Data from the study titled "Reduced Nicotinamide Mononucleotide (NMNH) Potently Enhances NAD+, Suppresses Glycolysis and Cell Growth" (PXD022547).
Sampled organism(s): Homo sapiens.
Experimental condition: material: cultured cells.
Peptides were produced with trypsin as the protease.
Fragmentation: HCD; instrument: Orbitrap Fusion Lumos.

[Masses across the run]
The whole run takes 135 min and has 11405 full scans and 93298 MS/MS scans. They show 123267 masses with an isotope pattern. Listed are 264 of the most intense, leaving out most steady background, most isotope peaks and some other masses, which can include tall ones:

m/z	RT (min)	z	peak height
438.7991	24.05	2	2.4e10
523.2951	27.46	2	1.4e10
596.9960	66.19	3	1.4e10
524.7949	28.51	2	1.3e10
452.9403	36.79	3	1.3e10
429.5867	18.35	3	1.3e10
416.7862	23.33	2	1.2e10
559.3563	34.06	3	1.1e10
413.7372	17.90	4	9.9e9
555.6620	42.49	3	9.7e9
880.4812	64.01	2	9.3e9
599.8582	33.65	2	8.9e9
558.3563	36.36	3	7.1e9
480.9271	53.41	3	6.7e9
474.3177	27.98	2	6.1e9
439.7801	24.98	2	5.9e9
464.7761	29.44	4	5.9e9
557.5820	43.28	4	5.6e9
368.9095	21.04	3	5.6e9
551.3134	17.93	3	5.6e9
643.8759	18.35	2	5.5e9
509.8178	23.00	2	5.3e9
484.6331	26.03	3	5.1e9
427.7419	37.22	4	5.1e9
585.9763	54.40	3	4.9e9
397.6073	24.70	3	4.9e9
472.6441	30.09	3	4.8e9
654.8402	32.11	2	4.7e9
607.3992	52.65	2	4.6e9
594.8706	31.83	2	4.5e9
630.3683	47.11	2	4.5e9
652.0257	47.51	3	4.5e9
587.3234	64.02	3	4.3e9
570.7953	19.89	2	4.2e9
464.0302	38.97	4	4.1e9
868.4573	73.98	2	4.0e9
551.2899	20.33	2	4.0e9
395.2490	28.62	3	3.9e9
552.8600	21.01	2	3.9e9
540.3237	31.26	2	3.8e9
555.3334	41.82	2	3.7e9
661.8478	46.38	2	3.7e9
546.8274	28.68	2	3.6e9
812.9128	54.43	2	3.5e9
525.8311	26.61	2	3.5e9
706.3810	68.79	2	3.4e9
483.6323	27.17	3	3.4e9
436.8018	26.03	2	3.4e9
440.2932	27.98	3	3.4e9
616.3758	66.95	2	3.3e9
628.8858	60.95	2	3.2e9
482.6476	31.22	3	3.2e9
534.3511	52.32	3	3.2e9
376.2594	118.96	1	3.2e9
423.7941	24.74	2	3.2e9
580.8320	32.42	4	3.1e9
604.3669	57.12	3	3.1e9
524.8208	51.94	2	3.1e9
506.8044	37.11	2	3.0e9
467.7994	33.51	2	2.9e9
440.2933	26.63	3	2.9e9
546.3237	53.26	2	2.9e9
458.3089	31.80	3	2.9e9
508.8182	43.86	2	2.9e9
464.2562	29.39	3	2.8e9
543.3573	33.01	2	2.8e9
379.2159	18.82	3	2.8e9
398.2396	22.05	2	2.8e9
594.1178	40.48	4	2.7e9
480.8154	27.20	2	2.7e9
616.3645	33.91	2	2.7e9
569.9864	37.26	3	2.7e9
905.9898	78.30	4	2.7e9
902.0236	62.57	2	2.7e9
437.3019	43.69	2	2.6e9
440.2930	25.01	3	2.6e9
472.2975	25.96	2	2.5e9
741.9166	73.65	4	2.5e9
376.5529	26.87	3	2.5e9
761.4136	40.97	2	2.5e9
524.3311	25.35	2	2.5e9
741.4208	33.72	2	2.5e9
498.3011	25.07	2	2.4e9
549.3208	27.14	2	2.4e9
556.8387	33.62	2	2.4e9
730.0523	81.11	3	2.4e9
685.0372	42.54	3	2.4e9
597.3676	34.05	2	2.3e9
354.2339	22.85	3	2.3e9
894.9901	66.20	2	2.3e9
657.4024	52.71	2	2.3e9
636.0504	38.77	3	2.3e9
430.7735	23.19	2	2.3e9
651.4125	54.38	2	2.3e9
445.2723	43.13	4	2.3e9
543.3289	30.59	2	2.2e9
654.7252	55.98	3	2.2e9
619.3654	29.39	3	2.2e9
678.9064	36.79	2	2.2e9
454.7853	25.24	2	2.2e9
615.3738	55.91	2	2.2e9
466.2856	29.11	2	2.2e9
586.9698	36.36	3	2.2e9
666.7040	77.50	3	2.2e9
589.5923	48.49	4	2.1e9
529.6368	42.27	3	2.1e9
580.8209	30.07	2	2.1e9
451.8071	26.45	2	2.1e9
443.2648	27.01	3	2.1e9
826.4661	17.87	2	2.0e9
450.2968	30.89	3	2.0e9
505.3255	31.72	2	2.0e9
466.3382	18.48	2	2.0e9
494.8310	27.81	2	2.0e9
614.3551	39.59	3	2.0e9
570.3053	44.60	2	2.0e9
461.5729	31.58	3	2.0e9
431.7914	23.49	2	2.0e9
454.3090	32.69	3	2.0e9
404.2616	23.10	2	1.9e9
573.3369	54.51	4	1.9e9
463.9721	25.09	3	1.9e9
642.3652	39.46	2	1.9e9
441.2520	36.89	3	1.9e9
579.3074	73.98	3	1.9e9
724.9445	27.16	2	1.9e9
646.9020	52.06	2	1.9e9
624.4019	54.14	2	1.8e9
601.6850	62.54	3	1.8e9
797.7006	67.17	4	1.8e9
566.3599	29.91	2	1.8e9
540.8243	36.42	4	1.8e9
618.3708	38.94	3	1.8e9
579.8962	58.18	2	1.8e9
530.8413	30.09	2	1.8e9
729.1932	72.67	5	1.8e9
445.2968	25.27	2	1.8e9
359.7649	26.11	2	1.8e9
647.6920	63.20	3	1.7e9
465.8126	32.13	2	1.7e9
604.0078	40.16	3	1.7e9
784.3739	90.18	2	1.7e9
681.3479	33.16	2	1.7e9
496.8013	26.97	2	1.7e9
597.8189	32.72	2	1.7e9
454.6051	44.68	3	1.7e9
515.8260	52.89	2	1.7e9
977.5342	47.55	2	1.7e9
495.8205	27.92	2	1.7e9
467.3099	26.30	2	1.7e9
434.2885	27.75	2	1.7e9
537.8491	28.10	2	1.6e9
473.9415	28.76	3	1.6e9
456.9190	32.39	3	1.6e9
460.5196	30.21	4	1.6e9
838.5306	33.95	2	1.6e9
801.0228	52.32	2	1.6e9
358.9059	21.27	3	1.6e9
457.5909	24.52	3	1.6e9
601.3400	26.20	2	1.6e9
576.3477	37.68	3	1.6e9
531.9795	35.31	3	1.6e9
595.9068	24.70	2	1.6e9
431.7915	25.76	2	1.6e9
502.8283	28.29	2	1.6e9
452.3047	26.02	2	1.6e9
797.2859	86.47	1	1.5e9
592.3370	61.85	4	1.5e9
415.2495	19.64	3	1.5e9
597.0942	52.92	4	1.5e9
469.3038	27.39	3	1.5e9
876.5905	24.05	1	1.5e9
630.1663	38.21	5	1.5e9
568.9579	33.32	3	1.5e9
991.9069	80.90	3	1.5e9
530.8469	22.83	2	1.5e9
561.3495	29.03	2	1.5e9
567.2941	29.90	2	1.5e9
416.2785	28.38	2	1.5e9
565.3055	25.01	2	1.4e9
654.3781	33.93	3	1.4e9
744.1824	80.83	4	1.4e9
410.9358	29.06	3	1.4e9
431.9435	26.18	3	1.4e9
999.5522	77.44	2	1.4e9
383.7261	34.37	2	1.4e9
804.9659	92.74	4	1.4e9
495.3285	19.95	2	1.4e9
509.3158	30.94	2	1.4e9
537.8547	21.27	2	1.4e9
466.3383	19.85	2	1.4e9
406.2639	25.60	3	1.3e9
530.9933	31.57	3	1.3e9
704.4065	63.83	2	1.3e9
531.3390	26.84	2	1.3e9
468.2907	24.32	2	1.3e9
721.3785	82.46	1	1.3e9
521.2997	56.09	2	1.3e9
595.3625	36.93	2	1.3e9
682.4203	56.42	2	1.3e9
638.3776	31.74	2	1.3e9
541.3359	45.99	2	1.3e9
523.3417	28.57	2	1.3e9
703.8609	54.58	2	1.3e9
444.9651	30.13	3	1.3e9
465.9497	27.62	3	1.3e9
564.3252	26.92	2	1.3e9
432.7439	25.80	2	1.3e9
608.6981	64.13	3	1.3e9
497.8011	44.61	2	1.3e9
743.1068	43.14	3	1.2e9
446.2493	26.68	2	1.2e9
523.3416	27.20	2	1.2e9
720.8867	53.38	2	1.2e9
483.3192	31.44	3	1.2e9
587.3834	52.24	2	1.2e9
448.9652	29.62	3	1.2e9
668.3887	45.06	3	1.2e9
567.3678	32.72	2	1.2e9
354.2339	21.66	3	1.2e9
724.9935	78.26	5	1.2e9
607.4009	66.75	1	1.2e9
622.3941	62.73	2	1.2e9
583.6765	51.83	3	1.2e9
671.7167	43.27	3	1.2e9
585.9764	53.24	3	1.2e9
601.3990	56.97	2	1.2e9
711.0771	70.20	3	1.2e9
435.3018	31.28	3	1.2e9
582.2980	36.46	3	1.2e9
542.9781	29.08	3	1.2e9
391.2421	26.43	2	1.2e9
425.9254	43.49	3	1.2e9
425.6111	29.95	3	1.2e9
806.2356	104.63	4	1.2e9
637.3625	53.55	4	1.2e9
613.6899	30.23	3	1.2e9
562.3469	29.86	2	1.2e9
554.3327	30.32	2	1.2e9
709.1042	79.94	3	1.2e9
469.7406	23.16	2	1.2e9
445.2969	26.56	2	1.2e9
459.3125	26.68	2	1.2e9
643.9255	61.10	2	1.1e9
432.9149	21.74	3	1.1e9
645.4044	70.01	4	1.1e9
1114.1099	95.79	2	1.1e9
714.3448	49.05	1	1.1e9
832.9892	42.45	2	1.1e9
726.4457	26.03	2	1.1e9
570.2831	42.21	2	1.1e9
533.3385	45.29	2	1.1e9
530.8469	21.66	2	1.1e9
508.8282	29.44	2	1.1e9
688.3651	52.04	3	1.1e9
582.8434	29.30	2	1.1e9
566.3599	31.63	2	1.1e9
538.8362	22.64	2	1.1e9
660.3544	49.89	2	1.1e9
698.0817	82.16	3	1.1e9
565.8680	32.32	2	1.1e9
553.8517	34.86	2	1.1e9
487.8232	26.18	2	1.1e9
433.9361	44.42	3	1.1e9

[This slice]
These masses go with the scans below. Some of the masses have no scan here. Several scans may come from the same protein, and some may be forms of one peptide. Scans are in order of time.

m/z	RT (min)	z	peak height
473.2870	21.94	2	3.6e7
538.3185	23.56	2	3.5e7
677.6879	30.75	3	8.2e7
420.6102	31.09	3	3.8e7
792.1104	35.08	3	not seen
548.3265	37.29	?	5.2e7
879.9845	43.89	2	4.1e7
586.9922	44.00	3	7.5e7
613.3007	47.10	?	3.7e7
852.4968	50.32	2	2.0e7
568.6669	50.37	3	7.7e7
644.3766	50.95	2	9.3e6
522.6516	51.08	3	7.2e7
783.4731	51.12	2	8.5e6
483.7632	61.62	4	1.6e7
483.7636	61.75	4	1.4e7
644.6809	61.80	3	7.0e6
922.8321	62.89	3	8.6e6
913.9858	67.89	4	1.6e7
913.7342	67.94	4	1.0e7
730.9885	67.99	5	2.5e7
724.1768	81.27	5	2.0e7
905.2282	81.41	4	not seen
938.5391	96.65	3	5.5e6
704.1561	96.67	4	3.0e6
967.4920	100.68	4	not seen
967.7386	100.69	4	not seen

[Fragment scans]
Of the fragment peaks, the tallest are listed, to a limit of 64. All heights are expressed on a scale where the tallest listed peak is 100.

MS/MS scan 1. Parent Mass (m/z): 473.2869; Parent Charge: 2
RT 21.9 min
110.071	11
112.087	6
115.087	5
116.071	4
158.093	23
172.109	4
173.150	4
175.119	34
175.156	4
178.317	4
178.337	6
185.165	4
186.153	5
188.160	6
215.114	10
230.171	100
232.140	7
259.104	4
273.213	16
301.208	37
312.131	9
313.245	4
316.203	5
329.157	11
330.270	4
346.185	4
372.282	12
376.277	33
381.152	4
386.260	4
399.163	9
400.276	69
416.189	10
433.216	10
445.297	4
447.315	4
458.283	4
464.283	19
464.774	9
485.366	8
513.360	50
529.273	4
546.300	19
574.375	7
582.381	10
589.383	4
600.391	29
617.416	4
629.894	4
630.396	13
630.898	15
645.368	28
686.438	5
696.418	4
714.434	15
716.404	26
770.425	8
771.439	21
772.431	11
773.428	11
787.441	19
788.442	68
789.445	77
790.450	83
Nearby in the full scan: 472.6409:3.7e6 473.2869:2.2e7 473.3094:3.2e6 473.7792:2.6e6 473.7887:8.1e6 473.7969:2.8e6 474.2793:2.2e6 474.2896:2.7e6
Fragment ions: {"R-NH3 immonium": 112.087, "y1-NH3": 158.093, "y1": 175.119, "y2-NH3": 215.114, "intact tag": 230.171, "y2": 232.140, "int SNG": 259.104, "a1": 273.213, "b1": 301.208, "y3-NH3": 329.157, "y3": 346.185, "a2": 372.282, "b2": 400.276, "y4-NH3": 416.189, "y4": 433.216, "precursor-H2O(2+)": 464.283, "precursor-NH3(2+)": 464.774, "a3": 485.366, "b3": 513.360, "y5-NH3": 529.273, "y5": 546.300, "b4-H2O": 582.381, "b4": 600.391, "y6": 645.368, "a5": 686.438, "b5-H2O": 696.418, "b5": 714.434}
Call: [+229.1629]-AVISNGR, 0.99

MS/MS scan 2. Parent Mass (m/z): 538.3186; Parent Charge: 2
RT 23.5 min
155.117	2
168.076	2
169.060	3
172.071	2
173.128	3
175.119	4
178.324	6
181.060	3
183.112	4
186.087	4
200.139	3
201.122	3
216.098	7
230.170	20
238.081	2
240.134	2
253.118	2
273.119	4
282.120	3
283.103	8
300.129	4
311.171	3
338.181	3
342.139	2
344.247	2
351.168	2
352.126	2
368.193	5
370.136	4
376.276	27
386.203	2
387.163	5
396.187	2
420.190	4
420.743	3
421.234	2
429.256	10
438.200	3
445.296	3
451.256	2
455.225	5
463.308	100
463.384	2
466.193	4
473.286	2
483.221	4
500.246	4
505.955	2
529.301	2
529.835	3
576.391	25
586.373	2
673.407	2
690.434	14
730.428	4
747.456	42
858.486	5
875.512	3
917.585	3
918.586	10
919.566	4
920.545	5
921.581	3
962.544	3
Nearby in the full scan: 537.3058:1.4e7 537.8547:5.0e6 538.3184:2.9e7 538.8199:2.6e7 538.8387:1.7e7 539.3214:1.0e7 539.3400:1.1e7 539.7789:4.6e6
Fragment ions: {"int GN": 172.071, "a2": 173.128, "b2-H2O": 183.112, "int QG": 186.087, "b2": 201.122, "int SQ": 216.098, "intact tag": 230.170, "int SQG": 273.119, "int QGN": 300.129, "b3-H2O": 311.171, "b4-H2O": 368.193, "y1": 376.276, "b4": 386.203, "int SQGN": 387.163, "y6-H2O(2+)": 429.256, "y2-H2O": 445.296, "y2": 463.308, "b5-NH3": 483.221, "b5": 500.246, "y3": 576.391, "y4-NH3": 673.407, "y4": 690.434, "y5-NH3": 730.428, "y5": 747.456, "y6-NH3": 858.486, "y6": 875.512, "y7": 962.544}
Call: ISQGNISK[+229.1629], 0.99

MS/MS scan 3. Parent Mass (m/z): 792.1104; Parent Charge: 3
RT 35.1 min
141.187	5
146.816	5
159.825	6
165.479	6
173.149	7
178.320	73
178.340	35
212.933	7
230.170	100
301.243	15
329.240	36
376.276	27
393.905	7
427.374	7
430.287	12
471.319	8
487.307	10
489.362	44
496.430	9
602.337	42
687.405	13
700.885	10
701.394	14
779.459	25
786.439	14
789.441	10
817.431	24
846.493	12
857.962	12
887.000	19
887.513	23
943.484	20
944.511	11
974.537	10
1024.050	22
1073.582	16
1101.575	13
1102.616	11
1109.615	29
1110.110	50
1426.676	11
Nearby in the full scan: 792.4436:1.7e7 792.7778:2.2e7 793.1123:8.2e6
Fragment ions: {"intact tag": 230.170, "a1": 301.243, "b1": 329.240, "y1": 376.276, "b2": 430.287, "b3": 487.307, "y2": 489.362, "b4": 602.337, "b9(2+)": 700.885, "y10(2+)": 779.459, "precursor-NH3(3+)": 786.439, "b6": 817.431, "y6": 846.493, "y12(2+)": 887.000, "b14(2+)": 943.484, "y13(2+)": 944.511, "y7": 974.537}
Call: [+229.1629]-VTGDSQPK[+229.1629]EQGQGDLK[+229.1629], 0.99

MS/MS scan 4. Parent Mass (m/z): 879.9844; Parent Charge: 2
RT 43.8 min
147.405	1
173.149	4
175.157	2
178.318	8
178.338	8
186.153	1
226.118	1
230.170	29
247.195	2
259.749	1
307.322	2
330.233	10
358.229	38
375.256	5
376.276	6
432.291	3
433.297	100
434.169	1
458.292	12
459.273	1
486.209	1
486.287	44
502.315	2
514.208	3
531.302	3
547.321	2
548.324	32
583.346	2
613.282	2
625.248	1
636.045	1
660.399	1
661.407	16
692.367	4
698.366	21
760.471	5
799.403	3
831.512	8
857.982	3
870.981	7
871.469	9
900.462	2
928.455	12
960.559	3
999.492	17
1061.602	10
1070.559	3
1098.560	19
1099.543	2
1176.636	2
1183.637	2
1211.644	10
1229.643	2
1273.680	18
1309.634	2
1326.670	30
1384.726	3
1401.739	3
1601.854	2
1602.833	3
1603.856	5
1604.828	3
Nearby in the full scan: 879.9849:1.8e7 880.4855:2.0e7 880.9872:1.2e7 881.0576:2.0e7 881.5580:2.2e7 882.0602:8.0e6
Fragment ions: {"int QP": 226.118, "intact tag": 230.170, "a1": 330.233, "b1": 358.229, "y1": 376.276, "y2": 433.297, "a2": 458.292, "b2": 486.287, "y8(2+)": 531.302, "y3": 548.324, "int PDTEAV": 613.282, "y4": 661.407, "y11-H2O(2+)": 692.367, "b4": 698.366, "y5": 760.471, "y6": 831.512, "precursor-H2O(2+)": 870.981, "precursor-NH3(2+)": 871.469, "a6": 900.462, "b6": 928.455, "y7": 960.559, "b7": 999.492, "y8": 1061.602, "a8": 1070.559, "b8": 1098.560, "y9": 1176.636, "b9": 1211.644, "y10": 1273.680, "b10-NH3": 1309.634, "b10": 1326.670, "y11": 1401.739}
Call: [+229.1629]-QQPDTEAVLN[+0.9840]GK[+229.1629], 0.99

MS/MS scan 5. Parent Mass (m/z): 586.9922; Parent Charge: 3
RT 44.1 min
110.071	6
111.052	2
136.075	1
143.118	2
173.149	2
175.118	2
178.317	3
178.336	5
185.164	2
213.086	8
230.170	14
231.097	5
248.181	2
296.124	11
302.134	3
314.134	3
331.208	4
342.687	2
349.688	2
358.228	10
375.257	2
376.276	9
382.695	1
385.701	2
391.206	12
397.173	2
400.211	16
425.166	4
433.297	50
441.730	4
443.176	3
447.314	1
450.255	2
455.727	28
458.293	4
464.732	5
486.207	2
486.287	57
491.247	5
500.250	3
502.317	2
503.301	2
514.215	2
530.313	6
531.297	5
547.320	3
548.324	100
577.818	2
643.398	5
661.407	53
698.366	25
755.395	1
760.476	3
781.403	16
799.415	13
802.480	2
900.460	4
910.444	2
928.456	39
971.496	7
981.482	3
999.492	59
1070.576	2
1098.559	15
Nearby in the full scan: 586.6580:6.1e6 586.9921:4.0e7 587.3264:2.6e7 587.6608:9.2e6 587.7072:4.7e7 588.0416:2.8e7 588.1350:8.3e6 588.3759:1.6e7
Same neutral mass as scan 4, at another charge and at about the same time. The peaks in common include scan 4's b6, b7, b8, y1, y2, y3, y4 and y5.
Fragment ions: {"int PD": 213.086, "intact tag": 230.170, "int TE": 231.097, "int PDT-H2O": 296.124, "int TEA": 302.134, "int PDT": 314.134, "y4(2+)": 331.208, "b1": 358.228, "y1": 376.276, "y2": 433.297, "int PDTE": 443.176, "a2": 458.293, "b2": 486.287, "int PDTEA": 514.215, "y3-H2O": 530.313, "y3": 548.324, "y4-H2O": 643.398, "y4": 661.407, "b4": 698.366, "y5": 760.476, "b5-H2O": 781.403, "b5": 799.415, "a6": 900.460, "b6-H2O": 910.444, "b6": 928.456, "a7": 971.496, "b7-H2O": 981.482, "b7": 999.492, "b8": 1098.559}
Call: [+229.1629]-QQPDTEAVLN[+0.9840]GK[+229.1629], 0.99

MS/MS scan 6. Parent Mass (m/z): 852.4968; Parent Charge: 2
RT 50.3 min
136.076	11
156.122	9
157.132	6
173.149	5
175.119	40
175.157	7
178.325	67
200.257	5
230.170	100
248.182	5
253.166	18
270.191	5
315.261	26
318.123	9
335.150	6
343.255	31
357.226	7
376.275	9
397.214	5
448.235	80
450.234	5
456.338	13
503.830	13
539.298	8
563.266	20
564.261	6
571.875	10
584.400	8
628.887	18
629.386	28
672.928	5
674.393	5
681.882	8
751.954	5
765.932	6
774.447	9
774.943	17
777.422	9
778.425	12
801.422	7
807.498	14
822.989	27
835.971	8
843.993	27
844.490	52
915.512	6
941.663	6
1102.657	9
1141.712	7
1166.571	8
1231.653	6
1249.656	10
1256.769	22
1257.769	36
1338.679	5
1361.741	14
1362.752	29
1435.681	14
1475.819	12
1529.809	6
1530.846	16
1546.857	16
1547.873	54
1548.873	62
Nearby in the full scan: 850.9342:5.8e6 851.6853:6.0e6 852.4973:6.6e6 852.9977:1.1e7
Fragment ions: {"y1": 175.119, "intact tag": 230.170, "a1": 315.261, "y2-NH3": 318.123, "y2": 335.150, "b1": 343.255, "y3": 448.235, "b2": 456.338, "y4": 563.266, "b3": 584.400, "b7(2+)": 628.887, "b7(2+) isotope": 629.386, "precursor-NH3(2+)": 843.993, "precursor-NH3(2+) isotope": 844.490, "b4": 941.663, "y8-NH3": 1231.653, "b7": 1256.769, "y9": 1361.741}
Call: [+229.1629]-ILQK[+229.1629]AEDLC[+57.0215]R, 0.99

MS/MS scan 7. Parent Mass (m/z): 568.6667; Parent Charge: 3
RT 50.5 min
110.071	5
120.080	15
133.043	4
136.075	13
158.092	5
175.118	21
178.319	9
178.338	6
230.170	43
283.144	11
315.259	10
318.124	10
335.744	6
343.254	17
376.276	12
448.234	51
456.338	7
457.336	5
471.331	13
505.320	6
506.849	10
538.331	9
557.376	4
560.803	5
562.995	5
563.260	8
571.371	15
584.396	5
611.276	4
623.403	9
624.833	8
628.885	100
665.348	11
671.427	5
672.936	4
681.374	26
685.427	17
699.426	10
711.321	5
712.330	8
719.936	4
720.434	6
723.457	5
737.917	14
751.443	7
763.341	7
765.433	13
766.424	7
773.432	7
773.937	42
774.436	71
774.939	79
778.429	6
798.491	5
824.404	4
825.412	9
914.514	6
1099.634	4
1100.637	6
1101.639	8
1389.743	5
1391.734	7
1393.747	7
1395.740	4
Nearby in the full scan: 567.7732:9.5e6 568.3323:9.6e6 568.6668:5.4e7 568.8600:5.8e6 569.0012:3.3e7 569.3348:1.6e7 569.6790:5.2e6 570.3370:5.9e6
The same neutral mass as scan 6, at another charge and at about the same time. Shared peaks include that scan's b1, b2, b3, b7(2+), y1, y3 and y4.
Fragment ions: {"C(cam) immonium": 133.043, "y1-NH3": 158.092, "y1": 175.118, "intact tag": 230.170, "a1": 315.259, "y2-NH3": 318.124, "b1": 343.254, "y3": 448.234, "b2": 456.338, "b4(2+)": 471.331, "b5(2+)": 506.849, "y7(2+)": 560.803, "precursor-NH3(3+)": 562.995, "y4": 563.260, "b6(2+)": 571.371, "b3": 584.396, "y8(2+)": 624.833, "b7(2+)": 628.885, "y9(2+)": 681.374, "b8(2+)": 685.427, "y6": 763.341}
Call: [+229.1629]-ILQK[+229.1629]AEDLC[+57.0215]R, 0.99

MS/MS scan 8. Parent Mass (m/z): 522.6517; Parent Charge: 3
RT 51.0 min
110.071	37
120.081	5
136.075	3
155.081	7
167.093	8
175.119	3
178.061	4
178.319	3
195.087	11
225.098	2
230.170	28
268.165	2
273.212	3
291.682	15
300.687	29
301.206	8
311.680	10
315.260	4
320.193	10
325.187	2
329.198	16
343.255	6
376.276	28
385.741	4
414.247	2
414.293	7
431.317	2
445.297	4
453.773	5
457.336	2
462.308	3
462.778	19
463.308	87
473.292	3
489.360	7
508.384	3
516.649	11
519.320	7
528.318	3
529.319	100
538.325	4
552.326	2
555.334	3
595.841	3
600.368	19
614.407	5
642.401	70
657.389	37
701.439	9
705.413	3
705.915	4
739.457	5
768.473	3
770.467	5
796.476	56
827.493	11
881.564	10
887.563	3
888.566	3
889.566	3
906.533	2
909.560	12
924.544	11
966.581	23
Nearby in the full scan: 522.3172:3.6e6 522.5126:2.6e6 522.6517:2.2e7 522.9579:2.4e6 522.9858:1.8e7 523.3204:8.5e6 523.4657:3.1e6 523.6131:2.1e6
Fragment ions: {"H immonium": 110.071, "int PG": 155.081, "int GH-CO": 167.093, "int GH": 195.087, "int HS": 225.098, "intact tag": 230.170, "int LPG": 268.165, "a1": 273.212, "y3-H2O(2+)": 291.682, "y3(2+)": 300.687, "b1": 301.206, "y4-H2O(2+)": 320.193, "int PGLG": 325.187, "y4(2+)": 329.198, "y1": 376.276, "y5(2+)": 385.741, "y6(2+)": 414.247, "b2": 414.293, "y2-H2O": 445.297, "y7-H2O(2+)": 453.773, "y7(2+)": 462.778, "y2": 463.308, "precursor-H2O(3+)": 516.649, "y8(2+)": 519.320, "b3": 529.319, "b9(2+)": 552.326, "b10(2+)": 595.841, "y3": 600.368, "a4": 614.407, "b4": 642.401, "y4": 657.389, "b5": 739.457, "y5": 770.467, "b6": 796.476, "y6": 827.493, "a7": 881.564, "y7-H2O": 906.533, "b7": 909.560, "y7": 924.544, "b8": 966.581}
Call: [+229.1629]-AIDLPGLGHSK[+229.1629], 0.99

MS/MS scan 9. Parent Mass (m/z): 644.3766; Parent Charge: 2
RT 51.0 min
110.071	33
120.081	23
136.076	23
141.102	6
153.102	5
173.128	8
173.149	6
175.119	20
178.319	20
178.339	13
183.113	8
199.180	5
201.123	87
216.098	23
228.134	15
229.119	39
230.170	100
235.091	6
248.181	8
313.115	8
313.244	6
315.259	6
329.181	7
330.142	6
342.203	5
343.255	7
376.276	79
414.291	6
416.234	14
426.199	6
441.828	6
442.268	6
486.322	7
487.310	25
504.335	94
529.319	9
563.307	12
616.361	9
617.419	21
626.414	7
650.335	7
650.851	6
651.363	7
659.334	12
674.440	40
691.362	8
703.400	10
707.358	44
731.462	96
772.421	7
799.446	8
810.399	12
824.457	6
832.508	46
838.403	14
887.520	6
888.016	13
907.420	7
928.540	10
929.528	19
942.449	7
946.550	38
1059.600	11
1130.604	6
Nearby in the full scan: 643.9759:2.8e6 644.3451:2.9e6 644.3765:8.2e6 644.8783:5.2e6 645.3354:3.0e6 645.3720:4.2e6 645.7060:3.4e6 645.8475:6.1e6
Fragment ions: {"a2": 201.123, "int NT": 216.098, "int LN": 228.134, "b2": 229.119, "intact tag": 230.170, "int LNT": 329.181, "int NTGG": 330.142, "b3": 342.203, "y1": 376.276, "int LLNT": 442.268, "y2-H2O": 486.322, "y2-NH3": 487.310, "y2": 504.335, "y3": 617.419, "y4": 674.440, "y5": 731.462, "y6": 832.508, "y7-H2O": 928.540, "y7-NH3": 929.528, "y7": 946.550}
Call: DLLNTGGIQK[+229.1629], 0.99

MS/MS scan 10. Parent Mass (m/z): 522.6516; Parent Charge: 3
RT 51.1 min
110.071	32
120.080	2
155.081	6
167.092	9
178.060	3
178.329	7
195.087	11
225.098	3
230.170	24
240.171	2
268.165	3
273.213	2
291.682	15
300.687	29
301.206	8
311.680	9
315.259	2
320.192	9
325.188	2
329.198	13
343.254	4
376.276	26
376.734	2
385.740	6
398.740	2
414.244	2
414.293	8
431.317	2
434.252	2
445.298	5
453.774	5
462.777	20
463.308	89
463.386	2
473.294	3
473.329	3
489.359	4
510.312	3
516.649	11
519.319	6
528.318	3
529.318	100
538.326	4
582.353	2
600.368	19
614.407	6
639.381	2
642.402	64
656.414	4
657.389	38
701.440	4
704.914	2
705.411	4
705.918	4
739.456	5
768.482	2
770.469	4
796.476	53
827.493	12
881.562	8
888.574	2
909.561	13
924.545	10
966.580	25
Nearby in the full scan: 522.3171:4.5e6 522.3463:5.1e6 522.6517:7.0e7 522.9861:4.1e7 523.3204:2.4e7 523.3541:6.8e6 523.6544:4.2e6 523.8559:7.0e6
The same precursor as scan 8 and at about the same time. Recurring here: that scan's y4, y4(2+), y5, y5(2+), y6, y7, y7(2+) and y8(2+).
Fragment ions: {"H immonium": 110.071, "int PG": 155.081, "int GH-CO": 167.092, "int GH": 195.087, "int HS": 225.098, "intact tag": 230.170, "int LPG": 268.165, "a1": 273.213, "y3-H2O(2+)": 291.682, "y3(2+)": 300.687, "b1": 301.206, "y4-H2O(2+)": 320.192, "int PGLG": 325.188, "y4(2+)": 329.198, "y1": 376.276, "y5-H2O(2+)": 376.734, "y5(2+)": 385.740, "b2": 414.293, "y2-H2O": 445.298, "y7-H2O(2+)": 453.774, "y7(2+)": 462.777, "y2": 463.308, "y8-H2O(2+)": 510.312, "precursor-H2O(3+)": 516.649, "y8(2+)": 519.319, "b3": 529.318, "y3-H2O": 582.353, "y3": 600.368, "a4": 614.407, "y4-H2O": 639.381, "b4": 642.402, "y4": 657.389, "b5": 739.456, "a6": 768.482, "y5": 770.469, "b6": 796.476, "y6": 827.493, "a7": 881.562, "b7": 909.561, "y7": 924.545, "b8": 966.580}
Call: [+229.1629]-AIDLPGLGHSK[+229.1629], 0.99

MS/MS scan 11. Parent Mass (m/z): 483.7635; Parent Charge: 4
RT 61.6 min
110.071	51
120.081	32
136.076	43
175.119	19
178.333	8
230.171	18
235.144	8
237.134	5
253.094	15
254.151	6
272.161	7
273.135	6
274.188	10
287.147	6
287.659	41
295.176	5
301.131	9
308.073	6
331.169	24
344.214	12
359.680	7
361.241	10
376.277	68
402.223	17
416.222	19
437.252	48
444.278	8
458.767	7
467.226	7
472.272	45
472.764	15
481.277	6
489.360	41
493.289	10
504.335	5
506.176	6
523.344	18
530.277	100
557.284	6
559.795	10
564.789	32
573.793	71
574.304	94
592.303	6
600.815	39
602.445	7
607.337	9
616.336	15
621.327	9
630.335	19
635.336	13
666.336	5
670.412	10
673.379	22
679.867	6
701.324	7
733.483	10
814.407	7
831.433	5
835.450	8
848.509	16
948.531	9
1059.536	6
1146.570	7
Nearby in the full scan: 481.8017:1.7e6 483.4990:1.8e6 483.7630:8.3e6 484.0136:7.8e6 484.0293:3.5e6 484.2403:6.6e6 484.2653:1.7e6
Fragment ions: {"H immonium": 110.071, "Y immonium": 136.076, "y1": 175.119, "intact tag": 230.171, "int VH": 237.134, "int HY-CO": 273.135, "y2": 274.188, "y4(2+)": 287.659, "int HY": 301.131, "b3(2+)": 331.169, "b4(2+)": 359.680, "b5(2+)": 416.222, "y3": 437.252, "b6(2+)": 472.764, "b7(2+)": 530.277, "y4-NH3": 557.284, "b8-H2O(2+)": 564.789, "b8(2+)": 573.793, "b9-H2O(2+)": 621.327, "b9(2+)": 630.335, "y5": 673.379, "b10(2+)": 679.867, "b4-NH3": 701.324, "b5-NH3": 814.407, "b5": 831.433, "b8": 1146.570}
Call: [+229.1629]-RC[+57.0215]DGLIDSLVHYVR, 0.99

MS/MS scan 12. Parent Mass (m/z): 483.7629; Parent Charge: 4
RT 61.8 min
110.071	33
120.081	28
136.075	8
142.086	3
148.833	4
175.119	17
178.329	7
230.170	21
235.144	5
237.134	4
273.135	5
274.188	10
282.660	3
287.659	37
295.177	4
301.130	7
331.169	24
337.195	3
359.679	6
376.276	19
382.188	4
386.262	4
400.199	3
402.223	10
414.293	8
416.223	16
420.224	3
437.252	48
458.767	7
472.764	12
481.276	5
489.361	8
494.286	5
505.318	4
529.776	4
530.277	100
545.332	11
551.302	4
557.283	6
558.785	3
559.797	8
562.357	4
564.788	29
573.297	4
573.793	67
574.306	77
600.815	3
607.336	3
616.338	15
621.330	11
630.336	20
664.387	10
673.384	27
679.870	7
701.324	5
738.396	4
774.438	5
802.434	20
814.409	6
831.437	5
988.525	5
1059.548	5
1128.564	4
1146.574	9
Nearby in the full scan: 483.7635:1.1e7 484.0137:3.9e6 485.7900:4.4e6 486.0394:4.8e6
The same precursor as scan 11 and at about the same time. Recurring here: that scan's b8(2+), b9(2+), b10(2+), y1, y2, y3, y4(2+) and y5.
Fragment ions: {"H immonium": 110.071, "Y immonium": 136.075, "y1": 175.119, "intact tag": 230.170, "int VH": 237.134, "int HY-CO": 273.135, "y2": 274.188, "y4(2+)": 287.659, "int HY": 301.130, "b3(2+)": 331.169, "y5(2+)": 337.195, "b4(2+)": 359.679, "int VHY": 400.199, "b5(2+)": 416.223, "y3-NH3": 420.224, "y3": 437.252, "b6(2+)": 472.764, "b7(2+)": 530.277, "y9(2+)": 551.302, "y4-NH3": 557.283, "b8-H2O(2+)": 564.788, "b8(2+)": 573.793, "y4": 574.306, "b9-H2O(2+)": 621.330, "b9(2+)": 630.336, "y5": 673.384, "b10(2+)": 679.870, "b4-NH3": 701.324, "b5-NH3": 814.409, "b5": 831.437, "y8": 988.525, "b7": 1059.548, "b8-H2O": 1128.564, "b8": 1146.574}
Call: [+229.1629]-RC[+57.0215]DGLIDSLVHYVR, 0.99

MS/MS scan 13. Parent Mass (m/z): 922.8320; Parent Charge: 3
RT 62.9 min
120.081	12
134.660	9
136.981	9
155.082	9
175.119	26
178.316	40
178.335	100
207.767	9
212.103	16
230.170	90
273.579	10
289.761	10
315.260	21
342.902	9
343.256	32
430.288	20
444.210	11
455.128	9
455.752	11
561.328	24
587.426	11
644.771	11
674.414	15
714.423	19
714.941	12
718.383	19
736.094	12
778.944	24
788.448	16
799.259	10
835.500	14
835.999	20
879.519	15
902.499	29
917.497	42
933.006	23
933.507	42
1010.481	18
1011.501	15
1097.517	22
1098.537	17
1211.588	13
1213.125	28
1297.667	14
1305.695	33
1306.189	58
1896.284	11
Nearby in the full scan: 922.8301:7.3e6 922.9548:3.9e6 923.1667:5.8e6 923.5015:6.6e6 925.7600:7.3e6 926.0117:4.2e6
Fragment ions: {"y1": 175.119, "intact tag": 230.170, "a1": 315.260, "b1": 343.256, "b2": 430.288, "b3": 561.328, "b4": 674.414, "b9(2+)": 714.423, "y6": 718.383, "b10(2+)": 778.944, "b5": 788.448, "b11(2+)": 835.500, "b11(2+) isotope": 835.999, "b6": 902.499, "y14(2+)": 933.006, "y14(2+) isotope": 933.507, "y8": 1010.481, "y9": 1097.517}
Call: [+229.1629]-ISMINNPAK[+229.1629]EISYENTQISR, 0.99

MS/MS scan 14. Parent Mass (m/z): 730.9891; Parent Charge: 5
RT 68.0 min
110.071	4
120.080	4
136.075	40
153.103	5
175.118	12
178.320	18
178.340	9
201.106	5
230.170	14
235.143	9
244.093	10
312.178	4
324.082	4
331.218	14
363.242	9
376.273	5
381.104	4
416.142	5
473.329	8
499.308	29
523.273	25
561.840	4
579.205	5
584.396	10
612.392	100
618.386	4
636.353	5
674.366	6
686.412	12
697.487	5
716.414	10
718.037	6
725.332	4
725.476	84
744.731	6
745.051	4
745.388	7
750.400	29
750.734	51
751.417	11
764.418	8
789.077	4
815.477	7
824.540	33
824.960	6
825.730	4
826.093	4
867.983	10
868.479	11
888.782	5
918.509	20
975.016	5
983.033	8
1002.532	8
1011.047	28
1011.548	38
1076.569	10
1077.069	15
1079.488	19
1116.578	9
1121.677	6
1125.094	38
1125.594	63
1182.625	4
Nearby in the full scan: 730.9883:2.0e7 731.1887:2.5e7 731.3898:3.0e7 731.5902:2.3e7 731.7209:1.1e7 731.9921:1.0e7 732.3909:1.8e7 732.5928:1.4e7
Fragment ions: {"H immonium": 110.071, "F immonium": 120.080, "Y immonium": 136.075, "y1": 175.118, "intact tag": 230.170, "int DQ": 244.093, "y2": 312.178, "b1": 331.218, "int GDQD": 416.142, "b3": 499.308, "y4": 523.273, "a4": 584.396, "b4": 612.392, "y5": 636.353, "y15(3+)": 674.366, "y9(2+)": 686.412, "b5": 725.476, "y17(3+)": 750.400, "y17(3+) isotope": 750.734, "y6": 764.418, "b6": 824.540, "y12(2+)": 867.983, "y12(2+) isotope": 868.479, "y21(3+)": 888.782, "y13(2+)": 918.509, "y15-NH3(2+)": 1002.532, "y15(2+)": 1011.047, "y15(2+) isotope": 1011.548, "y16(2+)": 1076.569, "y16(2+) isotope": 1077.069, "y17-NH3(2+)": 1116.578, "y7": 1121.677, "y17(2+)": 1125.094, "y17(2+) isotope": 1125.594}
Call: [+229.1629]-TPALIVYGDQDPMGQTSFEHLK[+229.1629]QLPNHR, 0.99

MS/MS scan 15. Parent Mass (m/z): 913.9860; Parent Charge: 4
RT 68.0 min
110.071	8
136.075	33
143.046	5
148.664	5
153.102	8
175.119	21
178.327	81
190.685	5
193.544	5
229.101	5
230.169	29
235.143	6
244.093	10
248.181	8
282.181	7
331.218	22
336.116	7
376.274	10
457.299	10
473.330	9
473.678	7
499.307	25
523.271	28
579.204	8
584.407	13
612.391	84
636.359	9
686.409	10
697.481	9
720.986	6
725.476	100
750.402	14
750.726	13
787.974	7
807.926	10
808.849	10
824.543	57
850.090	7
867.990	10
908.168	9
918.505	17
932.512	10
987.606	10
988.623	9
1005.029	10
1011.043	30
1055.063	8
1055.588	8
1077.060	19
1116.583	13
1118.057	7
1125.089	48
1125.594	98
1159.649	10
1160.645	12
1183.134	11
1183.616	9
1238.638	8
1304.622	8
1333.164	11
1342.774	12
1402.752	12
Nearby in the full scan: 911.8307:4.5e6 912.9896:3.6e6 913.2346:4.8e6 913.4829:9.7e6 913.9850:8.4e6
Fragment ions: {"H immonium": 110.071, "Y immonium": 136.075, "y1": 175.119, "int PM": 229.101, "intact tag": 230.169, "int DQ": 244.093, "int PAL": 282.181, "b1": 331.218, "int YGD": 336.116, "b3": 499.307, "y4": 523.271, "b4": 612.391, "y5": 636.359, "y9(2+)": 686.409, "a5": 697.481, "b5": 725.476, "y17(3+)": 750.402, "b6": 824.543, "y12(2+)": 867.990, "y13(2+)": 918.505, "b7": 987.606, "y15(2+)": 1011.043, "y17-NH3(2+)": 1116.583, "y17(2+)": 1125.089, "y17(2+) isotope": 1125.594, "b9": 1159.649, "b9 isotope": 1160.645, "b11": 1402.752}
Call: [+229.1629]-TPALIVYGDQDPMGQTSFEHLK[+229.1629]QLPNHR as its M+2 isotope, 0.99

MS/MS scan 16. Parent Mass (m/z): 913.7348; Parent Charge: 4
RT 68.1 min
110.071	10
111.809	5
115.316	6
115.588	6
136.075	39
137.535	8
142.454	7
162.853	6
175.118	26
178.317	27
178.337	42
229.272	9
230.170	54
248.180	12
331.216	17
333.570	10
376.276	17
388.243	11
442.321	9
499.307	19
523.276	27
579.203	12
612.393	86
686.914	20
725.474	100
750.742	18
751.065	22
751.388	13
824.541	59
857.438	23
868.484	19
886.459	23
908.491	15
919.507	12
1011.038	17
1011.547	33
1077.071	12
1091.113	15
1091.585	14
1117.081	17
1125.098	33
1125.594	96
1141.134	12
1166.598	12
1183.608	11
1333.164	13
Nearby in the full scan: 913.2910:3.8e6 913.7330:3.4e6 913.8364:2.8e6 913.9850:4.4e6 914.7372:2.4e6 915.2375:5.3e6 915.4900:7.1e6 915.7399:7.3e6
Fragment ions: {"H immonium": 110.071, "Y immonium": 136.075, "y1": 175.118, "intact tag": 230.170, "b1": 331.216, "b3": 499.307, "y4": 523.276, "b4": 612.393, "b5": 725.474, "b6": 824.541, "y15(2+)": 1011.038, "y15(2+) isotope": 1011.547, "y17(2+)": 1125.098, "y17(2+) isotope": 1125.594}
Call: [+229.1629]-TPALIVYGDQDPMGQTSFEHLK[+229.1629]QLPNHR as its M+1 isotope, 0.90

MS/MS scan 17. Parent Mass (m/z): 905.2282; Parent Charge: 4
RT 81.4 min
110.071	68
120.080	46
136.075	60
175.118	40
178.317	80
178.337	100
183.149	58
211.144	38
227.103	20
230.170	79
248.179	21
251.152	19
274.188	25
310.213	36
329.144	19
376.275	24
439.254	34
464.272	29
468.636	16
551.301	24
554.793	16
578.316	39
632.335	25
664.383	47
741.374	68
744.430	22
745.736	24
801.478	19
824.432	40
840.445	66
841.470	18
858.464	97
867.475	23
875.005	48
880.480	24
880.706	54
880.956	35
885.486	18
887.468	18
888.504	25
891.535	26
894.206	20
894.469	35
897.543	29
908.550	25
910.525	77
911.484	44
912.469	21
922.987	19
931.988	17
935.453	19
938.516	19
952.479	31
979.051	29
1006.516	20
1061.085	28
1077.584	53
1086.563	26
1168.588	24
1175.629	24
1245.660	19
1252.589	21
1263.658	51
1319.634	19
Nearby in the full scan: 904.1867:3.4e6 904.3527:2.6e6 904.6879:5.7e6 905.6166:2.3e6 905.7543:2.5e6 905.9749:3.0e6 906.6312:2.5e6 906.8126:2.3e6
Fragment ions: {"H immonium": 110.071, "F immonium": 120.080, "Y immonium": 136.075, "y1": 175.118, "intact tag": 230.170, "y2": 274.188, "int AQE": 329.144, "b2": 464.272, "b3": 578.316, "b4": 741.374, "y16(3+)": 745.736, "y11(2+)": 801.478, "b5": 840.445, "y12(2+)": 875.005, "y5-NH3": 891.535, "b6-NH3": 894.469, "y5": 908.550, "y13(2+)": 910.525, "b6": 911.484, "y14(2+)": 979.051, "b8": 1168.588, "y17(2+)": 1175.629}
Call: [+229.1629]-AYNYVAQEVDDYHAFQTLTHIYNK[+229.1629]VR as its M+1 isotope, 0.90

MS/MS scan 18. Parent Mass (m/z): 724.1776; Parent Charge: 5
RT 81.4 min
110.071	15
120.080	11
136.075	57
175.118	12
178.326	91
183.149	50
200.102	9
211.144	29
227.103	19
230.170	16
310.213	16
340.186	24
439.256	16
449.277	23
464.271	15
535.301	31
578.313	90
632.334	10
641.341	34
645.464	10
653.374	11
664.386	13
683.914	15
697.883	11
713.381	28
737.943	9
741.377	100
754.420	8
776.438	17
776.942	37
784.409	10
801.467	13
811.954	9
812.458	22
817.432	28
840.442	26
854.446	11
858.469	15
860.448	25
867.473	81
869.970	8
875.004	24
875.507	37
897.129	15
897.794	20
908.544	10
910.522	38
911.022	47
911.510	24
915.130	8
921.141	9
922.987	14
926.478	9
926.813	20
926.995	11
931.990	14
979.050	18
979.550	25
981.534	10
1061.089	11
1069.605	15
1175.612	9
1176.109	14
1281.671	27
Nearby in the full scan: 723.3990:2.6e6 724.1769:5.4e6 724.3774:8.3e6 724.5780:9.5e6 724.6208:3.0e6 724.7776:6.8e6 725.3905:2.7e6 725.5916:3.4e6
Fragment ions: {"H immonium": 110.071, "F immonium": 120.080, "Y immonium": 136.075, "y1": 175.118, "intact tag": 230.170, "b2": 464.271, "b3": 578.313, "a4": 713.381, "b4": 741.377, "y11(2+)": 801.467, "b5": 840.442, "y12(2+)": 875.004, "y12(2+) isotope": 875.507, "y5": 908.544, "y13(2+)": 910.522, "y13(2+) isotope": 911.022, "y21(3+)": 926.478, "y21(3+) isotope": 926.813, "y14(2+)": 979.050, "y14(2+) isotope": 979.550, "y17(2+)": 1175.612, "y17(2+) isotope": 1176.109}
Call: [+229.1629]-AYNYVAQEVDDYHAFQTLTHIYNK[+229.1629]VR, 0.90

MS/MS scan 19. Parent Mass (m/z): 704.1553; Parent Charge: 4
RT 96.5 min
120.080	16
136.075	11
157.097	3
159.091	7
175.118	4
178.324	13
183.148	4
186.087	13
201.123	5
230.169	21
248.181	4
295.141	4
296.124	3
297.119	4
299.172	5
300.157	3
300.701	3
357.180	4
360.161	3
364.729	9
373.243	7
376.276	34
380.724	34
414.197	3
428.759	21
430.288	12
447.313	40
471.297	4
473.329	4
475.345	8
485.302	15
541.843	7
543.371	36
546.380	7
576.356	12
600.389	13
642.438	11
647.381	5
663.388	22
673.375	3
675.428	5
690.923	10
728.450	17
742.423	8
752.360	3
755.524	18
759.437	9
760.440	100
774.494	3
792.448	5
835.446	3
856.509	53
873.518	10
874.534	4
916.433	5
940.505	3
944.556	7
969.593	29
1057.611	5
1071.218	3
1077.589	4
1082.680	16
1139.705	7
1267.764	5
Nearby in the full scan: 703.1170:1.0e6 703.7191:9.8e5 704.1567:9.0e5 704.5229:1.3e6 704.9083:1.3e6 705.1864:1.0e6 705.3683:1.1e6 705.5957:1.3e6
Fragment ions: {"int GQ": 186.087, "int SL": 201.123, "intact tag": 230.169, "int LGQ": 299.172, "y1": 376.276, "y5(2+)": 380.724, "int GQLD": 414.197, "b2": 430.288, "y2": 447.313, "b3": 543.371, "y3": 576.356, "b4": 600.389, "y4": 663.388, "b5": 728.450, "y5-H2O": 742.423, "y5": 760.440, "b6": 856.509, "y6": 873.518, "y7": 944.556, "b7": 969.593, "b8": 1082.680, "b9": 1139.705, "b10": 1267.764}
Call: [+229.1629]-TVLGQQILGQLDSSSLALPSEAK[+229.1629], 0.99

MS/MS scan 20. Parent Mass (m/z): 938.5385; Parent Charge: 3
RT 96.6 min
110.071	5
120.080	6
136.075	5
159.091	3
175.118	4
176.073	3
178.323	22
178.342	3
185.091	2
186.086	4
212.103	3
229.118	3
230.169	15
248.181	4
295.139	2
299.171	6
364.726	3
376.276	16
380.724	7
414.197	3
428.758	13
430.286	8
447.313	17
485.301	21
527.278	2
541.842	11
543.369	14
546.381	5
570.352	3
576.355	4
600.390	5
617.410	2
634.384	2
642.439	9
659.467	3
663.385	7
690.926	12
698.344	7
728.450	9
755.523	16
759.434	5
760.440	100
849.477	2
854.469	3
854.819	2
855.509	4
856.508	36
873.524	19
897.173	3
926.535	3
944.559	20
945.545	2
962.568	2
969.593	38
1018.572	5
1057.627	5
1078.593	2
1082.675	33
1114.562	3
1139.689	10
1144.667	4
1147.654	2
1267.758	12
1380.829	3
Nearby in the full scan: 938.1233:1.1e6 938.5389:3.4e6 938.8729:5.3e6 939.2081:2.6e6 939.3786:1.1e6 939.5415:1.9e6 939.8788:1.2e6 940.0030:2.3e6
The same neutral mass as scan 19, at another charge and at about the same time. Shared peaks include scan 19's y1, y2, y3, y4, y5, y5(2+), y6 and y7.
Fragment ions: {"int PS": 185.091, "int GQ": 186.086, "int LD": 229.118, "intact tag": 230.169, "int LGQ": 299.171, "y1": 376.276, "y5(2+)": 380.724, "int GQLD": 414.197, "b2": 430.286, "y2": 447.313, "b3": 543.369, "y3": 576.355, "b4": 600.390, "y4": 663.385, "b5": 728.450, "y5": 760.440, "y6-H2O": 855.509, "b6": 856.508, "y6": 873.524, "y7": 944.559, "b7": 969.593, "b8": 1082.675, "b9": 1139.689, "y9": 1144.667, "b10": 1267.758, "b11": 1380.829}
Call: [+229.1629]-TVLGQQILGQLDSSSLALPSEAK[+229.1629], 0.99

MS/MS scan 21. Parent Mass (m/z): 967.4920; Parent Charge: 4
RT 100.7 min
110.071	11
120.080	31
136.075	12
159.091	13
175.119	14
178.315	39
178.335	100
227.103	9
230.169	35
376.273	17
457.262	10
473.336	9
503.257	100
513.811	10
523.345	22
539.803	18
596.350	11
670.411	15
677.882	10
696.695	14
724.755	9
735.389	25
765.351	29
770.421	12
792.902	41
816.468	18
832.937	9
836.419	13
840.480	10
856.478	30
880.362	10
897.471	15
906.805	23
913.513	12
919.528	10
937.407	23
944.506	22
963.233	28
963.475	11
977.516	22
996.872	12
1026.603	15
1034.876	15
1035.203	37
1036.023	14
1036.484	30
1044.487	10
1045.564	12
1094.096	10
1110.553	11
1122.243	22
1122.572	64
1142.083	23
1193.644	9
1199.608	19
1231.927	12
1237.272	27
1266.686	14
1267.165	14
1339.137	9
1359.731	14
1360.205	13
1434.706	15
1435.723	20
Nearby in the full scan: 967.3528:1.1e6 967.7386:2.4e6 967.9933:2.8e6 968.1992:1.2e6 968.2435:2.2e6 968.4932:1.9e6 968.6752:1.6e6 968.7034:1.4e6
Fragment ions: {"F immonium": 120.080, "Y immonium": 136.075, "W immonium": 159.091, "y1": 175.119, "intact tag": 230.169, "y5": 503.257, "b6(2+)": 539.803, "b7(2+)": 596.350, "b8(2+)": 677.882, "b14(3+)": 696.695, "b9(2+)": 735.389, "y7": 765.351, "b10(2+)": 792.902, "b11(2+)": 836.419, "b19(3+)": 906.805, "y9": 937.407, "b20(3+)": 944.506, "precursor-NH3(4+)": 963.233, "precursor-NH3(4+) isotope": 963.475, "b21(3+)": 977.516, "b23(3+)": 1034.876, "b23(3+) isotope": 1035.203, "b14-NH3(2+)": 1036.023, "y10": 1036.484, "b25(3+)": 1122.243, "b25(3+) isotope": 1122.572, "y20(2+)": 1142.083, "y21(2+)": 1199.608, "b18(2+)": 1266.686}
Call: [+229.1629]-GMSSK[+229.1629]EIYDDSFIRPVTFWIVGDFDSPSGR, 0.90

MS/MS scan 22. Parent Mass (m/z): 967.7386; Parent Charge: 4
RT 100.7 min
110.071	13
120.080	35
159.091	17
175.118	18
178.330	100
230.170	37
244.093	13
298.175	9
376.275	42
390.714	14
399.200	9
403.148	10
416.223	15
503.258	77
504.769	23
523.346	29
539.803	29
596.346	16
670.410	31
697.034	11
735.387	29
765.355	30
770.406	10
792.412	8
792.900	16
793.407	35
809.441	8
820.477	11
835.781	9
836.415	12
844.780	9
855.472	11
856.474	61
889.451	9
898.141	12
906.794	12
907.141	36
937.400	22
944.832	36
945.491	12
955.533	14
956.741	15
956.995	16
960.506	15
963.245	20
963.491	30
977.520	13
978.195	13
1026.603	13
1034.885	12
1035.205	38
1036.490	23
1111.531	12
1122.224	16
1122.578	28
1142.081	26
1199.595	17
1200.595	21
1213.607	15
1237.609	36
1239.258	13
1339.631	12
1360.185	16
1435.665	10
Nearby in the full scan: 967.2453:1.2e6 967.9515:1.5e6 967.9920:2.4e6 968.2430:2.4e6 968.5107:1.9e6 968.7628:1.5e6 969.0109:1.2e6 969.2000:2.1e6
Fragment ions: {"F immonium": 120.080, "W immonium": 159.091, "y1": 175.118, "intact tag": 230.170, "int PVT": 298.175, "y4-NH3": 399.200, "y4": 416.223, "y5": 503.258, "b6(2+)": 539.803, "b7(2+)": 596.346, "b9(2+)": 735.387, "y7": 765.355, "b10(2+)": 792.900, "b10(2+) isotope": 793.407, "b11(2+)": 836.415, "b18(3+)": 844.780, "b19(3+)": 906.794, "y9": 937.400, "precursor-NH3(4+)": 963.245, "precursor-NH3(4+) isotope": 963.491, "b21(3+)": 977.520, "b23(3+)": 1034.885, "b25(3+)": 1122.224, "y20(2+)": 1142.081, "y21(2+)": 1199.595}
Call: [+229.1629]-GMSSK[+229.1629]EIYDDSFIRPVTFWIVGDFDSPSGR as its M+1 isotope, 0.35 / [+229.1629]-GMSSK[+229.1629]EIYDDSFIR[+0.9840]PVTFWIVGDFDSPSGR, 0.05
A deamidated peptide is hard to tell from a heavier isotope of the unmodified one.

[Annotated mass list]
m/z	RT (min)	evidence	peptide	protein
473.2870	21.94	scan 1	[+229.1629]-AVISNGR	UGGT1
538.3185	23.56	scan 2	ISQGNISK[+229.1629]	SRP72
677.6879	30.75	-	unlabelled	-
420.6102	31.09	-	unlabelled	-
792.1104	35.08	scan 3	[+229.1629]-VTGDSQPK[+229.1629]EQGQGDLK[+229.1629]	SRP72
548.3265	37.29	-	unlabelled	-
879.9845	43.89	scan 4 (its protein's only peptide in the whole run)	[+229.1629]-QQPDTEAVLN[+0.9840]GK[+229.1629]	CLNS1A (rests on one peptide)
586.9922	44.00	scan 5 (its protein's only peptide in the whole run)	[+229.1629]-QQPDTEAVLN[+0.9840]GK[+229.1629]	CLNS1A (rests on one peptide)
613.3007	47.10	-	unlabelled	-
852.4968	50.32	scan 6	[+229.1629]-ILQK[+229.1629]AEDLC[+57.0215]R	SRP72
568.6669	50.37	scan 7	[+229.1629]-ILQK[+229.1629]AEDLC[+57.0215]R	SRP72
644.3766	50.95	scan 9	DLLNTGGIQK[+229.1629]	PKP2
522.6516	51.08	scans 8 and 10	[+229.1629]-AIDLPGLGHSK[+229.1629]	ABHD14B
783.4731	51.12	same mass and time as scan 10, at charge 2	[+229.1629]-AIDLPGLGHSK[+229.1629]	ABHD14B
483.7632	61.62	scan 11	[+229.1629]-RC[+57.0215]DGLIDSLVHYVR	PKP2
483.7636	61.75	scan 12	[+229.1629]-RC[+57.0215]DGLIDSLVHYVR	PKP2
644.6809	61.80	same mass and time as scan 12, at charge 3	[+229.1629]-RC[+57.0215]DGLIDSLVHYVR	PKP2
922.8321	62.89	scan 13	[+229.1629]-ISMINNPAK[+229.1629]EISYENTQISR	UGGT1
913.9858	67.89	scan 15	[+229.1629]-TPALIVYGDQDPMGQTSFEHLK[+229.1629]QLPNHR as its M+2 isotope	ABHD14B
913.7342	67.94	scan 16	[+229.1629]-TPALIVYGDQDPMGQTSFEHLK[+229.1629]QLPNHR as its M+1 isotope	ABHD14B
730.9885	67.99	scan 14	[+229.1629]-TPALIVYGDQDPMGQTSFEHLK[+229.1629]QLPNHR	ABHD14B
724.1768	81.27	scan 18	[+229.1629]-AYNYVAQEVDDYHAFQTLTHIYNK[+229.1629]VR	UGGT1
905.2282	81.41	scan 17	[+229.1629]-AYNYVAQEVDDYHAFQTLTHIYNK[+229.1629]VR as its M+1 isotope	UGGT1
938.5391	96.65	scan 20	[+229.1629]-TVLGQQILGQLDSSSLALPSEAK[+229.1629]	PKP2
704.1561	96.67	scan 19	[+229.1629]-TVLGQQILGQLDSSSLALPSEAK[+229.1629]	PKP2
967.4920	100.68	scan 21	[+229.1629]-GMSSK[+229.1629]EIYDDSFIRPVTFWIVGDFDSPSGR	UGGT1
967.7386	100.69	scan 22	[+229.1629]-GMSSK[+229.1629]EIYDDSFIRPVTFWIVGDFDSPSGR as its M+1 isotope (only a guess)	UGGT1, if the peptide is right

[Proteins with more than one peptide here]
- Scans 1, 13, 17, 18 and 21: 4 peptides of UDP-glucose:glycoprotein glucosyltransferase 1 (UGGT1, Q9NYU2). These scans cover residues 554-579, 746-775, 793-812 and 892-898 of its 1555 residues. Scan 22 may belong here too.
- Scans 2, 3, 6 and 7: 3 peptides of Signal recognition particle subunit SRP72 (SRP72, O76094). These scans cover residues 198-207, 384-391 and 537-552 of its 671 residues.
- Scans 8, 10, 14, 15 and 16: 2 peptides of Putative protein-lysine deacylase ABHD14B (ABHD14B, Q96IU4). These scans cover residues 66-76 and 152-179 of its 210 residues.
- Scans 9, 11, 12, 19 and 20: 3 peptides of Plakophilin-2 (PKP2, Q99959). These scans cover residues 15-37, 578-591 and 812-821 of its 881 residues.